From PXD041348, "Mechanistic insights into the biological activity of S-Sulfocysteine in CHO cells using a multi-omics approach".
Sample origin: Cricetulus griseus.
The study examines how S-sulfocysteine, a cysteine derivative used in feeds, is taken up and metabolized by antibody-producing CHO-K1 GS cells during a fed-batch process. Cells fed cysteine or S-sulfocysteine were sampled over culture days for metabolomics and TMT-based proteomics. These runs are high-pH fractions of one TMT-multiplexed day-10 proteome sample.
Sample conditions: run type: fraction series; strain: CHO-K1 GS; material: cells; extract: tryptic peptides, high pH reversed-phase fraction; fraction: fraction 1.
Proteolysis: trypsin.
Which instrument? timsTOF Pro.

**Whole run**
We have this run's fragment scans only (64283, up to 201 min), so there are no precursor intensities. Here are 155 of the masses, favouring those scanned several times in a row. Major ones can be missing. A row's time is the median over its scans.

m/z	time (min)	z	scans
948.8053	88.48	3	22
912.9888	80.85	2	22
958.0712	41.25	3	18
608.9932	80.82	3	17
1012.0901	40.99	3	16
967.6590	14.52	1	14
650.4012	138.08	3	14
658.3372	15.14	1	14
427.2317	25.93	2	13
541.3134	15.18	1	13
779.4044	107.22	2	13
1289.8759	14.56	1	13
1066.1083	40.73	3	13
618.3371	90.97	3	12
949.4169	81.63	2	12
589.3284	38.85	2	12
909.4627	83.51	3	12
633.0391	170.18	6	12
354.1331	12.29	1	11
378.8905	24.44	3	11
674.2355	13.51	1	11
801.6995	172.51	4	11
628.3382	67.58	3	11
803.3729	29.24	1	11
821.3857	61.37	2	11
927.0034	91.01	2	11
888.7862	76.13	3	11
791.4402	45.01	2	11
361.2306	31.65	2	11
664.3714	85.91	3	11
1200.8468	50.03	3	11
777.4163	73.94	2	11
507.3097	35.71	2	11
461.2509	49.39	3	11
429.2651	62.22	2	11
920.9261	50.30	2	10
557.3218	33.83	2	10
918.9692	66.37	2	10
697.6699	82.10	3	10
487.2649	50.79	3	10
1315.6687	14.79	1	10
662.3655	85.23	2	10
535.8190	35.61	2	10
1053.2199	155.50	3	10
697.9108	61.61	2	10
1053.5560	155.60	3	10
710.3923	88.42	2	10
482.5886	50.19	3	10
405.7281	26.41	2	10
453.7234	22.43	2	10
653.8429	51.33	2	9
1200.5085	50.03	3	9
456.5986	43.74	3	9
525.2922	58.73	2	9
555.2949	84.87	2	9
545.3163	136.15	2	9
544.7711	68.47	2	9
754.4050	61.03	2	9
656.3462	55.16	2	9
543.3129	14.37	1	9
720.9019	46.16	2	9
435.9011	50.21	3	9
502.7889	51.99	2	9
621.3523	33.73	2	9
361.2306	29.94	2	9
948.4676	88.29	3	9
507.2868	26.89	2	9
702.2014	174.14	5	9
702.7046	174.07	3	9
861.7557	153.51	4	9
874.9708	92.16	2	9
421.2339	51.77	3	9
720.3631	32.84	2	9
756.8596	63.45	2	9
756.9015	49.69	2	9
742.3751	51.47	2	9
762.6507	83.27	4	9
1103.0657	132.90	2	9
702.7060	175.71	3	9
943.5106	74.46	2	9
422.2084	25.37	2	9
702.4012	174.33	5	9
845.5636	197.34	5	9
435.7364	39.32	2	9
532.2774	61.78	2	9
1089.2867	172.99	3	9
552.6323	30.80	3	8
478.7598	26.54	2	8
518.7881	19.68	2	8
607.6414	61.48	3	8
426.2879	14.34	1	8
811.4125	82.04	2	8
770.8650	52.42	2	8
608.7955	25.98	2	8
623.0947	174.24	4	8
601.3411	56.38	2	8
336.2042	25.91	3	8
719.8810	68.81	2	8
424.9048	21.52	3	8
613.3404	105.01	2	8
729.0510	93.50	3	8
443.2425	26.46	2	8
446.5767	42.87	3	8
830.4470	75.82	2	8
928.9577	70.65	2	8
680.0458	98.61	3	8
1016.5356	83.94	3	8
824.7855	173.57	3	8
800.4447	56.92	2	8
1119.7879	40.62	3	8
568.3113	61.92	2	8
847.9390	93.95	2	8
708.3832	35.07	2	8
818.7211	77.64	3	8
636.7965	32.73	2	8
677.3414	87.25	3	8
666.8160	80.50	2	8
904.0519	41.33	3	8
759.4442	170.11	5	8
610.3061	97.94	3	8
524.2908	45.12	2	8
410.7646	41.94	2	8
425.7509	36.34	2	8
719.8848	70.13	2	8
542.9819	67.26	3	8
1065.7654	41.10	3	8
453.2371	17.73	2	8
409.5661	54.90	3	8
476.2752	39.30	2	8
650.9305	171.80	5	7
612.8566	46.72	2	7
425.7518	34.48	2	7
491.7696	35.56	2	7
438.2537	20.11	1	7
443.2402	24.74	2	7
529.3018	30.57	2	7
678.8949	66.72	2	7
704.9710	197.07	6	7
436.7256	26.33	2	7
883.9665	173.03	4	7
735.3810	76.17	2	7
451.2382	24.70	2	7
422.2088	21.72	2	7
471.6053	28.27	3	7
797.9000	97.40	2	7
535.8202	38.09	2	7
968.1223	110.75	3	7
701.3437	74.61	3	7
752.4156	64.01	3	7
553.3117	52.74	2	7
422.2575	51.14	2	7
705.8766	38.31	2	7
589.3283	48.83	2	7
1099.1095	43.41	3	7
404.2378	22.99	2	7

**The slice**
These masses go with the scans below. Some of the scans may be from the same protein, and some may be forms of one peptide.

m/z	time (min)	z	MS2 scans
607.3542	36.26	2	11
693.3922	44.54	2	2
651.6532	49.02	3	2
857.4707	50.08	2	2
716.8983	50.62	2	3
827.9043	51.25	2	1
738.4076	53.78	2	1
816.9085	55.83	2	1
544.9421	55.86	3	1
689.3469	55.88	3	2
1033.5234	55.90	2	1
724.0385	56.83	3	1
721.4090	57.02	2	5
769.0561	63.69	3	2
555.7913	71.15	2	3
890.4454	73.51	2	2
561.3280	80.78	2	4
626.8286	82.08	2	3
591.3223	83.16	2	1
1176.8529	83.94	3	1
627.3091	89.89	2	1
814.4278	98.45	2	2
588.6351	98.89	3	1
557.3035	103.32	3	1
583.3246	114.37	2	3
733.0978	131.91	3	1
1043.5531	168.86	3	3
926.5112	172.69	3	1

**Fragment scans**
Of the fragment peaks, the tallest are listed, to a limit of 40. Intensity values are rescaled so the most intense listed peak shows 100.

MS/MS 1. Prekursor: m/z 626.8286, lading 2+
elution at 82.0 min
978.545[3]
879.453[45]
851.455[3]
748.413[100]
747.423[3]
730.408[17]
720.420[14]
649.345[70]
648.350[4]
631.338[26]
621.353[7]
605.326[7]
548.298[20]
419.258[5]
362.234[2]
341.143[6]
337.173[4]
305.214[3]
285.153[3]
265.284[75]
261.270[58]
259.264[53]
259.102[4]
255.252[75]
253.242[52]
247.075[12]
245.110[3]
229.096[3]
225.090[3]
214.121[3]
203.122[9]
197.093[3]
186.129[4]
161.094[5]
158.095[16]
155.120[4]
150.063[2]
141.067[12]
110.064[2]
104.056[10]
Peptide matches:
- (tmtpro)-GGETVMVNAA (99%)
Explained peaks: 161.094 is y2, 362.234 is b1, 419.258 is b2, 548.298 is b3, 649.345 is b4, 748.413 is b5, 879.453 is b6, 631.338 is b4-H2O, 730.408 is b5-H2O, 621.353 is a4, 720.420 is a5, 851.455 is a6, 285.153 is int VNA, 305.214 is tag ion

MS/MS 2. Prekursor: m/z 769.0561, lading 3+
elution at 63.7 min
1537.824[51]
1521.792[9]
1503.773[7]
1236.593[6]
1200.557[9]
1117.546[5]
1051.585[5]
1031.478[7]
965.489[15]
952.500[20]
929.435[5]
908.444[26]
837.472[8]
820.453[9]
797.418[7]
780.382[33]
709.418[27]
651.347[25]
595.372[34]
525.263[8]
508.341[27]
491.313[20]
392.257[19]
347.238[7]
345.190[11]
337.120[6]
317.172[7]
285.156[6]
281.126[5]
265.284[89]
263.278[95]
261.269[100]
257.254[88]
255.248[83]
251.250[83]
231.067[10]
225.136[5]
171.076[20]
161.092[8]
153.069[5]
Peptide matches:
- (tmtpro)-SVC(cam)EQGTSTVDQNSGK(tmtpro) (99%)
Explained peaks: 508.341 is y2, 595.372 is y3, 709.418 is y4, 837.472 is y5, 952.500 is y6, 491.313 is b2, 651.347 is b3, 780.382 is b4, 908.444 is b5, 820.453 is y5-NH3, 1236.593 is b9-H2O

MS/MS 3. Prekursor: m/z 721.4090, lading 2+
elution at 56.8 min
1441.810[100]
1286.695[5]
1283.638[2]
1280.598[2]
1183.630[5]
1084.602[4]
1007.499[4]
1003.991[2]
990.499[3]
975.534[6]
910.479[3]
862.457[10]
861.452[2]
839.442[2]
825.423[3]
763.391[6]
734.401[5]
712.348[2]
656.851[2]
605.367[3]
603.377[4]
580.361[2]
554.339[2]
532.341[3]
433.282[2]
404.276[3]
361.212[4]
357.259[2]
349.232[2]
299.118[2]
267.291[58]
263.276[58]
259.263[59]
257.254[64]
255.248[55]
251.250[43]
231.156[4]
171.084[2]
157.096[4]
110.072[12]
Peptide matches:
- (tmtpro)-VGAAGSDEK(tmtpro) (65%)
Explained peaks: 580.361 is y2, 839.442 is y5, 910.479 is y6, 532.341 is b3, 603.377 is b4, 862.457 is b7, 1441.810 is p

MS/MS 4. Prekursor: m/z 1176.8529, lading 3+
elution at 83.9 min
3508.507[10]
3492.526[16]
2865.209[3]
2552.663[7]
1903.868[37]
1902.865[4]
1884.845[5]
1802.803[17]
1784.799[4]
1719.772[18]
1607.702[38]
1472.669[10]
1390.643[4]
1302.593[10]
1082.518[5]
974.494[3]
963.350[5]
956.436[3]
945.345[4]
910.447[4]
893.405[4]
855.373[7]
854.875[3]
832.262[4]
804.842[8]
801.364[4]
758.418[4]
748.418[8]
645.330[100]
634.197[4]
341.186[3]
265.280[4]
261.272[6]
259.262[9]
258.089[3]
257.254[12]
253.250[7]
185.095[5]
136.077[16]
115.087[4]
Peptide matches:
- (tmtpro)-DSLQC(cam)SSGYSTQTTTPC(cam)C(cam)SEDTIPSQGTR (90%)
Explained peaks: 645.330 is y6, 758.418 is y7, 974.494 is y9, 1607.702 is y14, 854.875 is y15 2+, 748.418 is b4, 1082.518 is b7, 1302.593 is b9, 1719.772 is b13, 1472.669 is b11-H2O, 1802.803 is b14-H2O, 1903.868 is b15-H2O, 634.197 is int PC(cam)C(cam)SE, 136.077 is immonium Y

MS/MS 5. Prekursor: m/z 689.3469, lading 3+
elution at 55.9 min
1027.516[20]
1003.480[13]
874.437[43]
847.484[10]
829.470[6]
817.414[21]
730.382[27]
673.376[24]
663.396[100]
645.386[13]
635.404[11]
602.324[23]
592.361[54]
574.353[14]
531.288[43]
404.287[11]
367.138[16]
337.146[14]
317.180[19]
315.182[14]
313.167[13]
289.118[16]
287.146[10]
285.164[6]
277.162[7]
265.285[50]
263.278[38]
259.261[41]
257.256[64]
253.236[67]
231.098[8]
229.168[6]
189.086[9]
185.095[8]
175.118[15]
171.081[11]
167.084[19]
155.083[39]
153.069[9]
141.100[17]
Peptide matches:
- (tmtpro)-VSTAPSSEEGSGAAPGTTR (99%)
Explained peaks: 175.118 is y1, 531.288 is y5, 602.324 is y6, 730.382 is y8, 817.414 is y9, 874.437 is y10, 1003.480 is y11, 592.361 is b3, 663.396 is b4, 847.484 is b6, 574.353 is b3-H2O, 645.386 is b4-H2O, 829.470 is b6-H2O, 635.404 is a4, 155.083 is int PG, 189.086 is int ST

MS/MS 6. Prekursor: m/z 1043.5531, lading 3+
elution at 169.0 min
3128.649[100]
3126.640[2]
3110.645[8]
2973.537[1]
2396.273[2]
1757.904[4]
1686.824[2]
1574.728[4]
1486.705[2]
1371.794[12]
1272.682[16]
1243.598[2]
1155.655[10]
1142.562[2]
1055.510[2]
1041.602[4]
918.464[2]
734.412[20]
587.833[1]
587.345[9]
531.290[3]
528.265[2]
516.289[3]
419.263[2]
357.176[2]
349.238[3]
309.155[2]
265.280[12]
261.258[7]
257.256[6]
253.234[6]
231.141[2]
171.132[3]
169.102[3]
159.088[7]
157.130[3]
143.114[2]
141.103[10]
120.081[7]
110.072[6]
Peptide matches:
- (tmtpro)-NPAFPAGTIVVALSGWTSHSISDGNGLR (90%)
Explained peaks: 516.289 is y5, 918.464 is y9, 1055.510 is y10, 528.265 is y10 2+, 1142.562 is y11, 1243.598 is y12, 1486.705 is y14, 1686.824 is y16, 419.263 is b1, 587.345 is b3, 734.412 is b4, 1371.794 is b11, 1155.655 is b9-H2O, 3128.649 is p, 110.072 is immonium H, 120.081 is immonium F

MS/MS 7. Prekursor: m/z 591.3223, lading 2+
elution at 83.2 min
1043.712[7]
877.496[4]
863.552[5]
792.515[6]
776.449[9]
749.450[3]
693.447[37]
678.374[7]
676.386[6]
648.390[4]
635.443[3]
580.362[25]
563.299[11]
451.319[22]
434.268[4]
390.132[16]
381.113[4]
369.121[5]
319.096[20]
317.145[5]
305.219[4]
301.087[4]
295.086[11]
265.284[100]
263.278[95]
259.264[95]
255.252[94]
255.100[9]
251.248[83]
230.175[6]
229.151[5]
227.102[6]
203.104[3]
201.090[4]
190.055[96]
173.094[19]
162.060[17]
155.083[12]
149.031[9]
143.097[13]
Peptide matches:
- (ac)-M(ox)EAVIEK(tmtpro) (95%)
Explained peaks: 451.319 is y1, 580.362 is y2, 693.447 is y3, 792.515 is y4, 863.552 is y5, 190.055 is b1, 319.096 is b2, 390.132 is b3, 255.100 is b2-CH4SO, 301.087 is b2-H2O, 162.060 is a1

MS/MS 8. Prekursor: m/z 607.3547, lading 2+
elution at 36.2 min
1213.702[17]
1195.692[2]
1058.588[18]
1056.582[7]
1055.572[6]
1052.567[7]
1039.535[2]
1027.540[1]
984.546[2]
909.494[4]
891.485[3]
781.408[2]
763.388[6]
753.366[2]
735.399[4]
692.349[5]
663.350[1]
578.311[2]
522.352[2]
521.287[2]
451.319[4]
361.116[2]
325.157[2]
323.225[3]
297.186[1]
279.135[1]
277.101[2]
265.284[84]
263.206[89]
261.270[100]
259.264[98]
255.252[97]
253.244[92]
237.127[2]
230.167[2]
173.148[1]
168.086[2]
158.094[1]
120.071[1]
Peptide matches: no peptide assigned

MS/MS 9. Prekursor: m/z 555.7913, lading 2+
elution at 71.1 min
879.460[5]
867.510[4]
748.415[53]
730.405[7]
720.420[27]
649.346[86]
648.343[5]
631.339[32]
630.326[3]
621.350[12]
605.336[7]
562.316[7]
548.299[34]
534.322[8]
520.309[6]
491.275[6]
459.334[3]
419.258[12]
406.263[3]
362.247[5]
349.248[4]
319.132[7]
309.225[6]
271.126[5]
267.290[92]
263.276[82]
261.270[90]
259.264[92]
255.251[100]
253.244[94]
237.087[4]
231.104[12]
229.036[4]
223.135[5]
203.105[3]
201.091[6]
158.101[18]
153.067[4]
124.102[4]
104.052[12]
Against scan 1, the neutral mass is about 142.07 Da lighter. The peaks in common include scan 1's b2, b3, b4, b5 and b6.
Peptide matches:
- (tmtpro)-GGETVMVN (95%)
Explained peaks: 419.258 is b2, 548.299 is b3, 649.346 is b4, 748.415 is b5, 879.460 is b6, 631.339 is b4-H2O, 730.405 is b5-H2O, 520.309 is a3, 621.350 is a4, 720.420 is a5, 104.052 is immonium M

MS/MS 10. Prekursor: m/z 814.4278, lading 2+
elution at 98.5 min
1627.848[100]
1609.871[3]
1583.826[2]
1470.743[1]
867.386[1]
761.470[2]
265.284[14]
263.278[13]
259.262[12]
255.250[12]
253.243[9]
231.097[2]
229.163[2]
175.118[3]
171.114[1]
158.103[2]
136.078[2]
Peptide matches:
- (tmtpro)-LETLPTEYDSR (60%)
Explained peaks: 175.118 is y1, 867.386 is y7, 761.470 is b4, 1627.848 is p, 136.078 is immonium Y

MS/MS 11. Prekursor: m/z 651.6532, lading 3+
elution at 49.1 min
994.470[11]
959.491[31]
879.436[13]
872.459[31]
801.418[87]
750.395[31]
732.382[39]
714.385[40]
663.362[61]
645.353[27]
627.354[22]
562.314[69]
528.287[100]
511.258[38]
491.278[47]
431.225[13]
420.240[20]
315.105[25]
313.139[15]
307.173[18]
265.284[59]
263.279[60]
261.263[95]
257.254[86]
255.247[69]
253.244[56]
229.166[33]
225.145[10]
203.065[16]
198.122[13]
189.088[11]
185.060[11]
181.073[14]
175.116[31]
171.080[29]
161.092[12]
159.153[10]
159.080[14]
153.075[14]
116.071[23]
Peptide matches:
- (tmtpro)-DAATSEDSASSVPQQR (99%)
Explained peaks: 175.116 is y1, 528.287 is y4, 627.354 is y5, 714.385 is y6, 801.418 is y7, 872.459 is y8, 959.491 is y9, 420.240 is b1, 491.278 is b2, 562.314 is b3, 663.362 is b4, 750.395 is b5, 879.436 is b6, 994.470 is b7, 511.258 is y4-NH3, 645.353 is b4-H2O, 732.382 is b5-H2O, 161.092 is int TS-CO, 189.088 is int TS, 203.065 is int DS

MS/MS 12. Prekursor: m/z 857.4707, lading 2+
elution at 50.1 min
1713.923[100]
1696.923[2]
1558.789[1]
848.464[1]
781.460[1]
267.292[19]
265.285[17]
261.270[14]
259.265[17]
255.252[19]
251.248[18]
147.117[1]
Peptide matches:
- (tmtpro)-VESGQQNDTK(tmtpro) (60%)
Explained peaks: 848.464 is p-H2O 2+, 1713.923 is p

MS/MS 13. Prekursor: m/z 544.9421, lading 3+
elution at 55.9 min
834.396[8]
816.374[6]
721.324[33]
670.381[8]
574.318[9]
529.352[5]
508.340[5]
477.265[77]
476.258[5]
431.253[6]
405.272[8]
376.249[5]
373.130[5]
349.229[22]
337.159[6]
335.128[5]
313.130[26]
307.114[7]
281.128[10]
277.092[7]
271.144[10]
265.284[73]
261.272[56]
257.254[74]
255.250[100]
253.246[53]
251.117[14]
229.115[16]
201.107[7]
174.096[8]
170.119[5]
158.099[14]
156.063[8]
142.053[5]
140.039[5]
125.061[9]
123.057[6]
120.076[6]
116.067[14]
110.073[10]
Peptide matches:
- (tmtpro)-GDPPQLSNSEER (90%)
Explained peaks: 721.324 is y6, 834.396 is y7, 477.265 is b2, 574.318 is b3, 816.374 is y7-H2O

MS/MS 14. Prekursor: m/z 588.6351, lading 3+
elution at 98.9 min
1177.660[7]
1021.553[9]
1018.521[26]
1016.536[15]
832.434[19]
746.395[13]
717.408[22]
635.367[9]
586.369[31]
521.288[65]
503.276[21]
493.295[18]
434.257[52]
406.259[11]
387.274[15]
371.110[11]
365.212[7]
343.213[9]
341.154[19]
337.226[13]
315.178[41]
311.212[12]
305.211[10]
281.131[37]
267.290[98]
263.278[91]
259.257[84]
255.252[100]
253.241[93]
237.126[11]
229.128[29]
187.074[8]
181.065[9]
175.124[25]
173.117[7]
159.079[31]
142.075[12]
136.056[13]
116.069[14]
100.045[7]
Peptide matches:
- (tmtpro)-ESPQGEDMLNAIR (99%)
Explained peaks: 586.369 is y5, 717.408 is y6, 832.434 is y7, 434.257 is b1, 521.288 is b2, 746.395 is b4, 503.276 is b2-H2O, 406.259 is a1, 493.295 is a2

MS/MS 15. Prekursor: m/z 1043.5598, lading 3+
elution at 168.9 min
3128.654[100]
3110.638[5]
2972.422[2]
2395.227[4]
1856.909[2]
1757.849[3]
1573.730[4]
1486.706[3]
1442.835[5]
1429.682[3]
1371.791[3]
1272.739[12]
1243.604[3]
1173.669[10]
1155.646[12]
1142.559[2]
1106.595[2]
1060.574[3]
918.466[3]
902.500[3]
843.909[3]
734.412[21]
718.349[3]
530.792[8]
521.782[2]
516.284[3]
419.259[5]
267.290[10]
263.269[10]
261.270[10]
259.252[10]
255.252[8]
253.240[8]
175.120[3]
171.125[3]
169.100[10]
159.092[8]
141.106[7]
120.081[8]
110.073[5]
Same precursor as scan 6 and at about the same time. The peaks in common include scan 6's b1, b4, b11, y5, y9, y11, y12 and y14.
Peptide matches:
- (tmtpro)-NPAFPAGTIVVALSGWTSHSISDGNGLR (90%)
Explained peaks: 175.120 is y1, 516.284 is y5, 718.349 is y7, 918.466 is y9, 1142.559 is y11, 1243.604 is y12, 1429.682 is y13, 1486.706 is y14, 1573.730 is y15, 843.909 is y16 2+, 1757.849 is y17, 1856.909 is y18, 2395.227 is y24, 419.259 is b1, 734.412 is b4, 902.500 is b6, 1060.574 is b8, 1173.669 is b9, 1272.739 is b10, 1371.791 is b11, 1442.835 is b12, 1155.646 is b9-H2O, 3128.654 is p, 110.073 is immonium H, 120.081 is immonium F, 159.092 is immonium W

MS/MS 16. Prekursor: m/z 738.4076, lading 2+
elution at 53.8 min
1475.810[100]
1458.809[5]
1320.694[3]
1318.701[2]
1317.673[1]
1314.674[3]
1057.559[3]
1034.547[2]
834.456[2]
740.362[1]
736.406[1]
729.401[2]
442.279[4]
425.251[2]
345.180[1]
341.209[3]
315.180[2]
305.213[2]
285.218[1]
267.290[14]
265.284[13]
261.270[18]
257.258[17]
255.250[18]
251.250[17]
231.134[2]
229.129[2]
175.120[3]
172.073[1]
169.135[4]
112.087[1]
Peptide matches:
- (tmtpro)-NGSTAVAEPVAR (90%)
Explained peaks: 175.120 is y1, 442.279 is y4, 1057.559 is y11, 834.456 is b6, 1034.547 is b8, 229.129 is y2-NH3, 425.251 is y4-NH3, 729.401 is p-H2O 2+, 1475.810 is p, 112.087 is immonium R-NH3, 305.213 is tag ion

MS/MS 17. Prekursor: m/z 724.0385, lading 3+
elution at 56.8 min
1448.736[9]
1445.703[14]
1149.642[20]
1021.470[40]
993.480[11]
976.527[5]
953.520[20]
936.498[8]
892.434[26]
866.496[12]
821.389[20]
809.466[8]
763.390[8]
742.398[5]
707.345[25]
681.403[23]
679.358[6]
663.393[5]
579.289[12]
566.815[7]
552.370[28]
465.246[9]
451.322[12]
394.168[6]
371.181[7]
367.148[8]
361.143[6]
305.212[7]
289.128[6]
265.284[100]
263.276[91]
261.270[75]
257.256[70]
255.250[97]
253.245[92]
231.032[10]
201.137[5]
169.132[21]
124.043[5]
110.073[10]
Peptide matches:
- (tmtpro)-C(cam)NQNAEPVSGQETK(tmtpro) (99%)
Explained peaks: 451.322 is y1, 552.370 is y2, 681.403 is y3, 809.466 is y4, 866.496 is y5, 953.520 is y6, 1149.642 is y8, 465.246 is b1, 579.289 is b2, 707.345 is b3, 821.389 is b4, 892.434 is b5, 1021.470 is b6, 663.393 is y3-H2O, 936.498 is y6-NH3, 566.815 is y8-NH3 2+, 679.358 is a3, 993.480 is a6, 305.212 is tag ion

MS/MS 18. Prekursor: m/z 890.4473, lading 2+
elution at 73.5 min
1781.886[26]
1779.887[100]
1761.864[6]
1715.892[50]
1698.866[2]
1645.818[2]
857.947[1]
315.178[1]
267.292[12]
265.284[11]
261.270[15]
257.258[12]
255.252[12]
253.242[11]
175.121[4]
Peptide matches:
- (tmtpro)-ESPQGEDM(ox)LNAIR (60%)
Explained peaks: 175.121 is y1, 1779.887 is p

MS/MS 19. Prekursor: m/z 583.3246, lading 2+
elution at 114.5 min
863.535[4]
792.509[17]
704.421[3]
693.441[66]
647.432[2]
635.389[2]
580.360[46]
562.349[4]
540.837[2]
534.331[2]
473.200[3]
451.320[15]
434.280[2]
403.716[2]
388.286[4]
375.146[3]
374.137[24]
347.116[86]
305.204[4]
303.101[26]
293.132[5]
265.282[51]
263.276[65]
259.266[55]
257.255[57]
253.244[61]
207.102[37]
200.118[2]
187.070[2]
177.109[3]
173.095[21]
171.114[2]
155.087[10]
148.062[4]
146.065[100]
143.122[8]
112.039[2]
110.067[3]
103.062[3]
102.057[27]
Against scan 7, this peptide measures about 16.00 Da lighter. Recurring here: that scan's y1, y2, y3, y4 and y5. Moved by the same mass: that scan's b2 to 303.101, b3 to 374.137.
Peptide matches:
- (ac)-MEAVIEK(tmtpro) (95%)
Explained peaks: 451.320 is y1, 580.360 is y2, 693.441 is y3, 792.509 is y4, 863.535 is y5, 303.101 is b2, 374.137 is b3, 473.200 is b4, 562.349 is y2-H2O, 146.065 is a1

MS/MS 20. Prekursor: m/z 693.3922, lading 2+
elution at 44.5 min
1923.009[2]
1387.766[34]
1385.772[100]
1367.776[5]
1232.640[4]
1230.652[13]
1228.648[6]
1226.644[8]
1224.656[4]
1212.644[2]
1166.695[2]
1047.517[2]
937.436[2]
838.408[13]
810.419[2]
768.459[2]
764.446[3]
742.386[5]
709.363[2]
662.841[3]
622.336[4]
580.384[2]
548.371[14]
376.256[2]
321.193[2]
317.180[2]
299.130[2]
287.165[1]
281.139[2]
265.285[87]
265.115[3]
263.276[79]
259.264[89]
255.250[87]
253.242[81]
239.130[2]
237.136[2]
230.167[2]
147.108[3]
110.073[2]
Peptide matches:
- (tmtpro)-TSESEPK(tmtpro) (90%)
Explained peaks: 548.371 is y2, 764.446 is y4, 622.336 is b3, 709.363 is b4, 838.408 is b5, 810.419 is a5, 1385.772 is p

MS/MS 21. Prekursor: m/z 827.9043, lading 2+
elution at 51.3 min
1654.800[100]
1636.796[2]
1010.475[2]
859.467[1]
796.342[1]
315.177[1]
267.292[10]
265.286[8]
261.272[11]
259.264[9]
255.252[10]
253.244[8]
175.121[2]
Peptide matches:
- (tmtpro)-C(cam)SEDTIPSQGTR (90%)
Explained peaks: 175.121 is y1, 859.467 is y8, 796.342 is b4, 1010.475 is b6, 315.177 is y3-H2O, 1654.800 is p

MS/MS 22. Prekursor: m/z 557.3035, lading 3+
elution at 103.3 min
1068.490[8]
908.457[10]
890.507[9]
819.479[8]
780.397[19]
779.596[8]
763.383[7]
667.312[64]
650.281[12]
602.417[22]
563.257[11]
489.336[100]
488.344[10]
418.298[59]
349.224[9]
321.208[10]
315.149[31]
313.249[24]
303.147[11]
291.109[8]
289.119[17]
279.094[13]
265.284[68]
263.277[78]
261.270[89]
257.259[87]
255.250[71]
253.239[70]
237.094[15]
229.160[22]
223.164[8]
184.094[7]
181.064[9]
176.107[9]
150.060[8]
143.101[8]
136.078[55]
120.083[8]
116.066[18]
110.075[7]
Peptide matches:
- (tmtpro)-IAIC(cam)GAISQYNR (99%)
Explained peaks: 667.312 is y5, 780.397 is y6, 908.457 is y8, 1068.490 is y9, 418.298 is b1, 489.336 is b2, 602.417 is b3, 819.479 is b5, 890.507 is b6, 563.257 is y4-NH3, 650.281 is y5-NH3, 763.383 is y6-NH3, 136.078 is immonium Y

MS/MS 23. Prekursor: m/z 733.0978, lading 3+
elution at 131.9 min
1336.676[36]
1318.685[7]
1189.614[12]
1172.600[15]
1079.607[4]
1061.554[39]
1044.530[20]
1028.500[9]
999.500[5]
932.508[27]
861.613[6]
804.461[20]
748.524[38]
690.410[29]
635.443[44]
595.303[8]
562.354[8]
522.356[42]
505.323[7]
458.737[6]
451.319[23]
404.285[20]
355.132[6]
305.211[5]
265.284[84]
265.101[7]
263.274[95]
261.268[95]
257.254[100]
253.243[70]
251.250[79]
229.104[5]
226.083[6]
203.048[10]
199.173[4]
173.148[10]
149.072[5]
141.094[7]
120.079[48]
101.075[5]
Peptide matches:
- (tmtpro)-VTGQNQEQFLLLAK(tmtpro) (99%)
Explained peaks: 451.319 is y1, 522.356 is y2, 635.443 is y3, 748.524 is y4, 861.613 is y5, 404.285 is b1, 505.323 is b2, 562.354 is b3, 690.410 is b4, 804.461 is b5, 932.508 is b6, 1061.554 is b7, 1189.614 is b8, 1336.676 is b9, 1044.530 is b7-NH3, 1172.600 is b8-NH3, 1318.685 is b9-H2O, 120.079 is immonium F

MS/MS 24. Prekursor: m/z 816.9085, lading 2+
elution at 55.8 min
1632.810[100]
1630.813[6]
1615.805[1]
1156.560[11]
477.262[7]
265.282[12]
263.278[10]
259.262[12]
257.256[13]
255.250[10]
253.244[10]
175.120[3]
Peptide matches:
- (tmtpro)-GDPPQLSNSEER (60%)
Explained peaks: 175.120 is y1, 1156.560 is y10, 477.262 is b2, 1632.810 is p

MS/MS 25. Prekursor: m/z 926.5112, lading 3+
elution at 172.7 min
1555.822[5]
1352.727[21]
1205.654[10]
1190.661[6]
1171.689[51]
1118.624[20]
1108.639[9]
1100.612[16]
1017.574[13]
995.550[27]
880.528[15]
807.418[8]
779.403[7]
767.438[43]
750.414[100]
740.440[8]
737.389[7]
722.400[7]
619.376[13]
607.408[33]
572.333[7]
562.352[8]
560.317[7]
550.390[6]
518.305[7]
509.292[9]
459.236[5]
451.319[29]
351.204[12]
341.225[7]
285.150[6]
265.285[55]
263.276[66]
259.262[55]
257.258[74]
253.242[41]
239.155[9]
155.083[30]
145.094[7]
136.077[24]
Peptide matches:
- (tmtpro)-GTVGMPGLTAYFGLLDIC(cam)GVK(tmtpro) (99%)
Explained peaks: 451.319 is y1, 550.390 is y2, 607.408 is y3, 767.438 is y4, 880.528 is y5, 995.550 is y6, 1108.639 is y7, 562.352 is b3, 619.376 is b4, 750.414 is b5, 1017.574 is b8, 1118.624 is b9, 1352.727 is b11, 1100.612 is b9-H2O, 155.083 is int PG, 136.077 is immonium Y

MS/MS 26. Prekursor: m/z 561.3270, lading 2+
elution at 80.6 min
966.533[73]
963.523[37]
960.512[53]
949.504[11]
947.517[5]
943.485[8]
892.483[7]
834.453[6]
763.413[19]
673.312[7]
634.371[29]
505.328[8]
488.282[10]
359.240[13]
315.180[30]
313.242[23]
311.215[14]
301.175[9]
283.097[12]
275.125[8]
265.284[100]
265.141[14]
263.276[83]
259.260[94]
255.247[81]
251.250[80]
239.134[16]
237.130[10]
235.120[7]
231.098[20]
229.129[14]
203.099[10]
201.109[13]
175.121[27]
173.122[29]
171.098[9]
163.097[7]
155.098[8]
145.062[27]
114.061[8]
Peptide matches:
- (tmtpro)-SLEEALR (55%)
- (tmtpro)-SLEEAIR (30%)
Mass alone cannot separate the I and L versions.
Explained peaks for the first candidate: 175.121 is y1, 359.240 is y3, 488.282 is y4, 505.328 is b2, 634.371 is b3, 763.413 is b4, 834.453 is b5

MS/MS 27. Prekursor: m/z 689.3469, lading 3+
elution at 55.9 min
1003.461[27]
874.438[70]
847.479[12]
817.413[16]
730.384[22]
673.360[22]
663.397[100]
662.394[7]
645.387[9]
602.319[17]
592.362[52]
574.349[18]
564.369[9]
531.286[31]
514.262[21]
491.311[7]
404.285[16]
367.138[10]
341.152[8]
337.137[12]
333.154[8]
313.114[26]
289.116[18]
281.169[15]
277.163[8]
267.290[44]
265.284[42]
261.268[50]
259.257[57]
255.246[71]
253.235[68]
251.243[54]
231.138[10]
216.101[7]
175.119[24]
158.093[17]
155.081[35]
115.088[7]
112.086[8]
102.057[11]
The same precursor as scan 5 and at about the same time. Recurring here: that scan's b6, y1, y5, y6, y8, y9, y10 and y11.
Peptide matches:
- (tmtpro)-VSTAPSSEEGSGAAPGTTR (99%)
Explained peaks: 175.119 is y1, 531.286 is y5, 602.319 is y6, 673.360 is y7, 730.384 is y8, 817.413 is y9, 874.438 is y10, 1003.461 is y11, 404.285 is b1, 491.311 is b2, 592.362 is b3, 663.397 is b4, 847.479 is b6, 158.093 is y1-NH3, 514.262 is y5-NH3, 574.349 is b3-H2O, 645.387 is b4-H2O, 564.369 is a3, 155.081 is int PG, 112.086 is immonium R-NH3

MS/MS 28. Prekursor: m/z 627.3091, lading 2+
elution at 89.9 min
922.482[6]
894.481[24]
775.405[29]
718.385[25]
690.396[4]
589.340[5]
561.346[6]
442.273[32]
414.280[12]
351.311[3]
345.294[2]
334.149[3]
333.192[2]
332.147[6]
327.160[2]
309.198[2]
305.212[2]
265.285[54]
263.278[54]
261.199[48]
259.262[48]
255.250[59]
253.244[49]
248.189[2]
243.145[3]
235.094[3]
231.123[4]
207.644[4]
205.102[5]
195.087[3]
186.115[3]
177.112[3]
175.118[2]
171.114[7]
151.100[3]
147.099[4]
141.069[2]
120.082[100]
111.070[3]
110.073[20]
Peptide matches:
- (tmtpro)-HFEGFPTD (98%)
Explained peaks: 235.094 is y2, 332.147 is y3, 442.273 is b1, 589.340 is b2, 718.385 is b3, 775.405 is b4, 922.482 is b5, 414.280 is a1, 561.346 is a2, 690.396 is a3, 894.481 is a5, 110.073 is immonium H, 120.082 is immonium F, 305.212 is tag ion

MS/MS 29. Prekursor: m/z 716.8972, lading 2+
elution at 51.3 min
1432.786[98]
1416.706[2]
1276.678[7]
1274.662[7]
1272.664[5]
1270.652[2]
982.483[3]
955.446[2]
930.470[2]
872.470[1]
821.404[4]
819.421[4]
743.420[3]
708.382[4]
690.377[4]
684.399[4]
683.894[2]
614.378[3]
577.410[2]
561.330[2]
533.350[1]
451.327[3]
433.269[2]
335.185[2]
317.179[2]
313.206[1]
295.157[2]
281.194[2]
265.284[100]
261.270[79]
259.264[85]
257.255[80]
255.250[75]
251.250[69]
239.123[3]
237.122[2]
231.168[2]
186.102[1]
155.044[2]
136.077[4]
Peptide matches:
- (tmtpro)-QAGEEYK(tmtpro) (75%)
Explained peaks: 451.327 is y1, 614.378 is y2, 743.420 is y3, 872.470 is y4, 433.269 is b1, 561.330 is b3, 690.377 is b4, 819.421 is b5, 982.483 is b6, 708.382 is p-NH3 2+, 1432.786 is p, 136.077 is immonium Y

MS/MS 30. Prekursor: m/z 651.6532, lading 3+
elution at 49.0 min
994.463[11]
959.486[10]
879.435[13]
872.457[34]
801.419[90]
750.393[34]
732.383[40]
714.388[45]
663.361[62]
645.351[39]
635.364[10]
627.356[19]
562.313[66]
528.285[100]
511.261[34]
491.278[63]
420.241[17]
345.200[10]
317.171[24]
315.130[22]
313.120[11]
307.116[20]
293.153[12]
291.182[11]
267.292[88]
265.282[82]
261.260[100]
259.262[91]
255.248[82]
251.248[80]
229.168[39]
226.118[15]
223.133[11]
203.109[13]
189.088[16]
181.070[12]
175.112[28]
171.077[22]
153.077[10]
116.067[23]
Same precursor as scan 11 and at about the same time. Shared peaks include that scan's b6, b7, y4, y5, y6, y7, y8 and y9.
Peptide matches:
- (tmtpro)-DAATSEDSASSVPQQR (99%)
Explained peaks: 528.285 is y4, 627.356 is y5, 714.388 is y6, 801.419 is y7, 872.457 is y8, 959.486 is y9, 420.241 is b1, 491.278 is b2, 562.313 is b3, 663.361 is b4, 750.393 is b5, 879.435 is b6, 994.463 is b7, 511.261 is y4-NH3, 645.351 is b4-H2O, 732.383 is b5-H2O, 635.364 is a4, 171.077 is int TS-H2O, 189.088 is int TS, 226.118 is int PQ

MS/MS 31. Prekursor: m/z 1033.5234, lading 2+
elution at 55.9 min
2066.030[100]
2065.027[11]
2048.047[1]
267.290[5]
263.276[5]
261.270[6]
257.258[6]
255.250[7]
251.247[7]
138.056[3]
Peptide matches:
- (tmtpro)-VSTAPSSEEGSGAAPGTTR (60%)
Explained peaks: 2066.030 is p

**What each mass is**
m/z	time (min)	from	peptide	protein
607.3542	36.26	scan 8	unknown	-
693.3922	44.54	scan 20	(tmtpro)-TSESEPK(tmtpro)	TP53-binding protein 1 (G3H0V2)
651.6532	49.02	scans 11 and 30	(tmtpro)-DAATSEDSASSVPQQR	TP53-binding protein 1 (G3H0V2)
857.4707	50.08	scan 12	(tmtpro)-VESGQQNDTK(tmtpro) (uncertain)	Tcof1, if the peptide is right
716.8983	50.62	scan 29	(tmtpro)-QAGEEYK(tmtpro) (uncertain)	Titin (G3HAC6), if the peptide is right
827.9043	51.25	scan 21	(tmtpro)-C(cam)SEDTIPSQGTR	Mtss1
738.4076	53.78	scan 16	(tmtpro)-NGSTAVAEPVAR	TP53-binding protein 1 (G3H0V2)
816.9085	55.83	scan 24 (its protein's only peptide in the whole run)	(tmtpro)-GDPPQLSNSEER (uncertain)	Map2k4, if the peptide is right (rests on one peptide)
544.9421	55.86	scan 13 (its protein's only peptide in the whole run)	(tmtpro)-GDPPQLSNSEER	Map2k4 (rests on one peptide)
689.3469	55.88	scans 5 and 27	(tmtpro)-VSTAPSSEEGSGAAPGTTR	Tcof1
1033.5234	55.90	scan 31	(tmtpro)-VSTAPSSEEGSGAAPGTTR (uncertain)	Tcof1, if the peptide is right
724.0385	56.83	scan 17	(tmtpro)-C(cam)NQNAEPVSGQETK(tmtpro)	U3 small nucleolar RNA-associated protein 14-like A (G3H3X5)
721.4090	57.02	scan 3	(tmtpro)-VGAAGSDEK(tmtpro) (uncertain)	Ptgr1, if the peptide is right
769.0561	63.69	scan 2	(tmtpro)-SVC(cam)EQGTSTVDQNSGK(tmtpro)	TP53-binding protein 1 (G3H0V2)
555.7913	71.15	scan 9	(tmtpro)-GGETVMVN	Ptgr1
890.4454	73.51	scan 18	(tmtpro)-ESPQGEDM(ox)LNAIR (uncertain)	Mtss1, if the peptide is right
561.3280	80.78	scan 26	(tmtpro)-SLEEALR (I or L uncertain)	Ptgr1
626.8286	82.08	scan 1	(tmtpro)-GGETVMVNAA	Ptgr1
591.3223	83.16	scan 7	(ac)-M(ox)EAVIEK(tmtpro)	Mtss1
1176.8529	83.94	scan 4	(tmtpro)-DSLQC(cam)SSGYSTQTTTPC(cam)C(cam)SEDTIPSQGTR	Mtss1
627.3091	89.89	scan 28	(tmtpro)-HFEGFPTD	Ptgr1
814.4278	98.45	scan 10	(tmtpro)-LETLPTEYDSR (uncertain)	Psmc3, if the peptide is right
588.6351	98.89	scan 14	(tmtpro)-ESPQGEDMLNAIR	Mtss1
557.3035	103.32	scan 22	(tmtpro)-IAIC(cam)GAISQYNR	Ptgr1
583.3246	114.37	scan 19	(ac)-MEAVIEK(tmtpro)	Mtss1
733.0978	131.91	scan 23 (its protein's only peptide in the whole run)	(tmtpro)-VTGQNQEQFLLLAK(tmtpro)	Cops7a (rests on one peptide)
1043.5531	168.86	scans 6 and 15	(tmtpro)-NPAFPAGTIVVALSGWTSHSISDGNGLR	Ptgr1
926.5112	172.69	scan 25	(tmtpro)-GTVGMPGLTAYFGLLDIC(cam)GVK(tmtpro)	Ptgr1

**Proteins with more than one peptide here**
- Scans 1, 6, 9, 15, 22, 25, 26 and 28: 7 peptides of Prostaglandin reductase 1 (Ptgr1, A0A8C2LI73). These scans cover residues 12-19, 76-103, 120-150, 198-204 and 236-247 of its 329 residues. Scan 3 may belong here too.
- Scans 2, 11, 16, 20 and 30: 4 peptides of TP53-binding protein 1 (I79_003771, G3H0V2). These scans cover residues 495-501, 1026-1037, 1075-1090 and 1155-1170 of its 1952 residues.
- Scans 4, 7, 14, 19 and 21: 4 peptides of Protein MTSS 1 isoform X8 (Mtss1, A0A9J7K083). These scans cover residues 1-7, 501-529 and 744-756 of its 775 residues. Scan 18 may belong here too.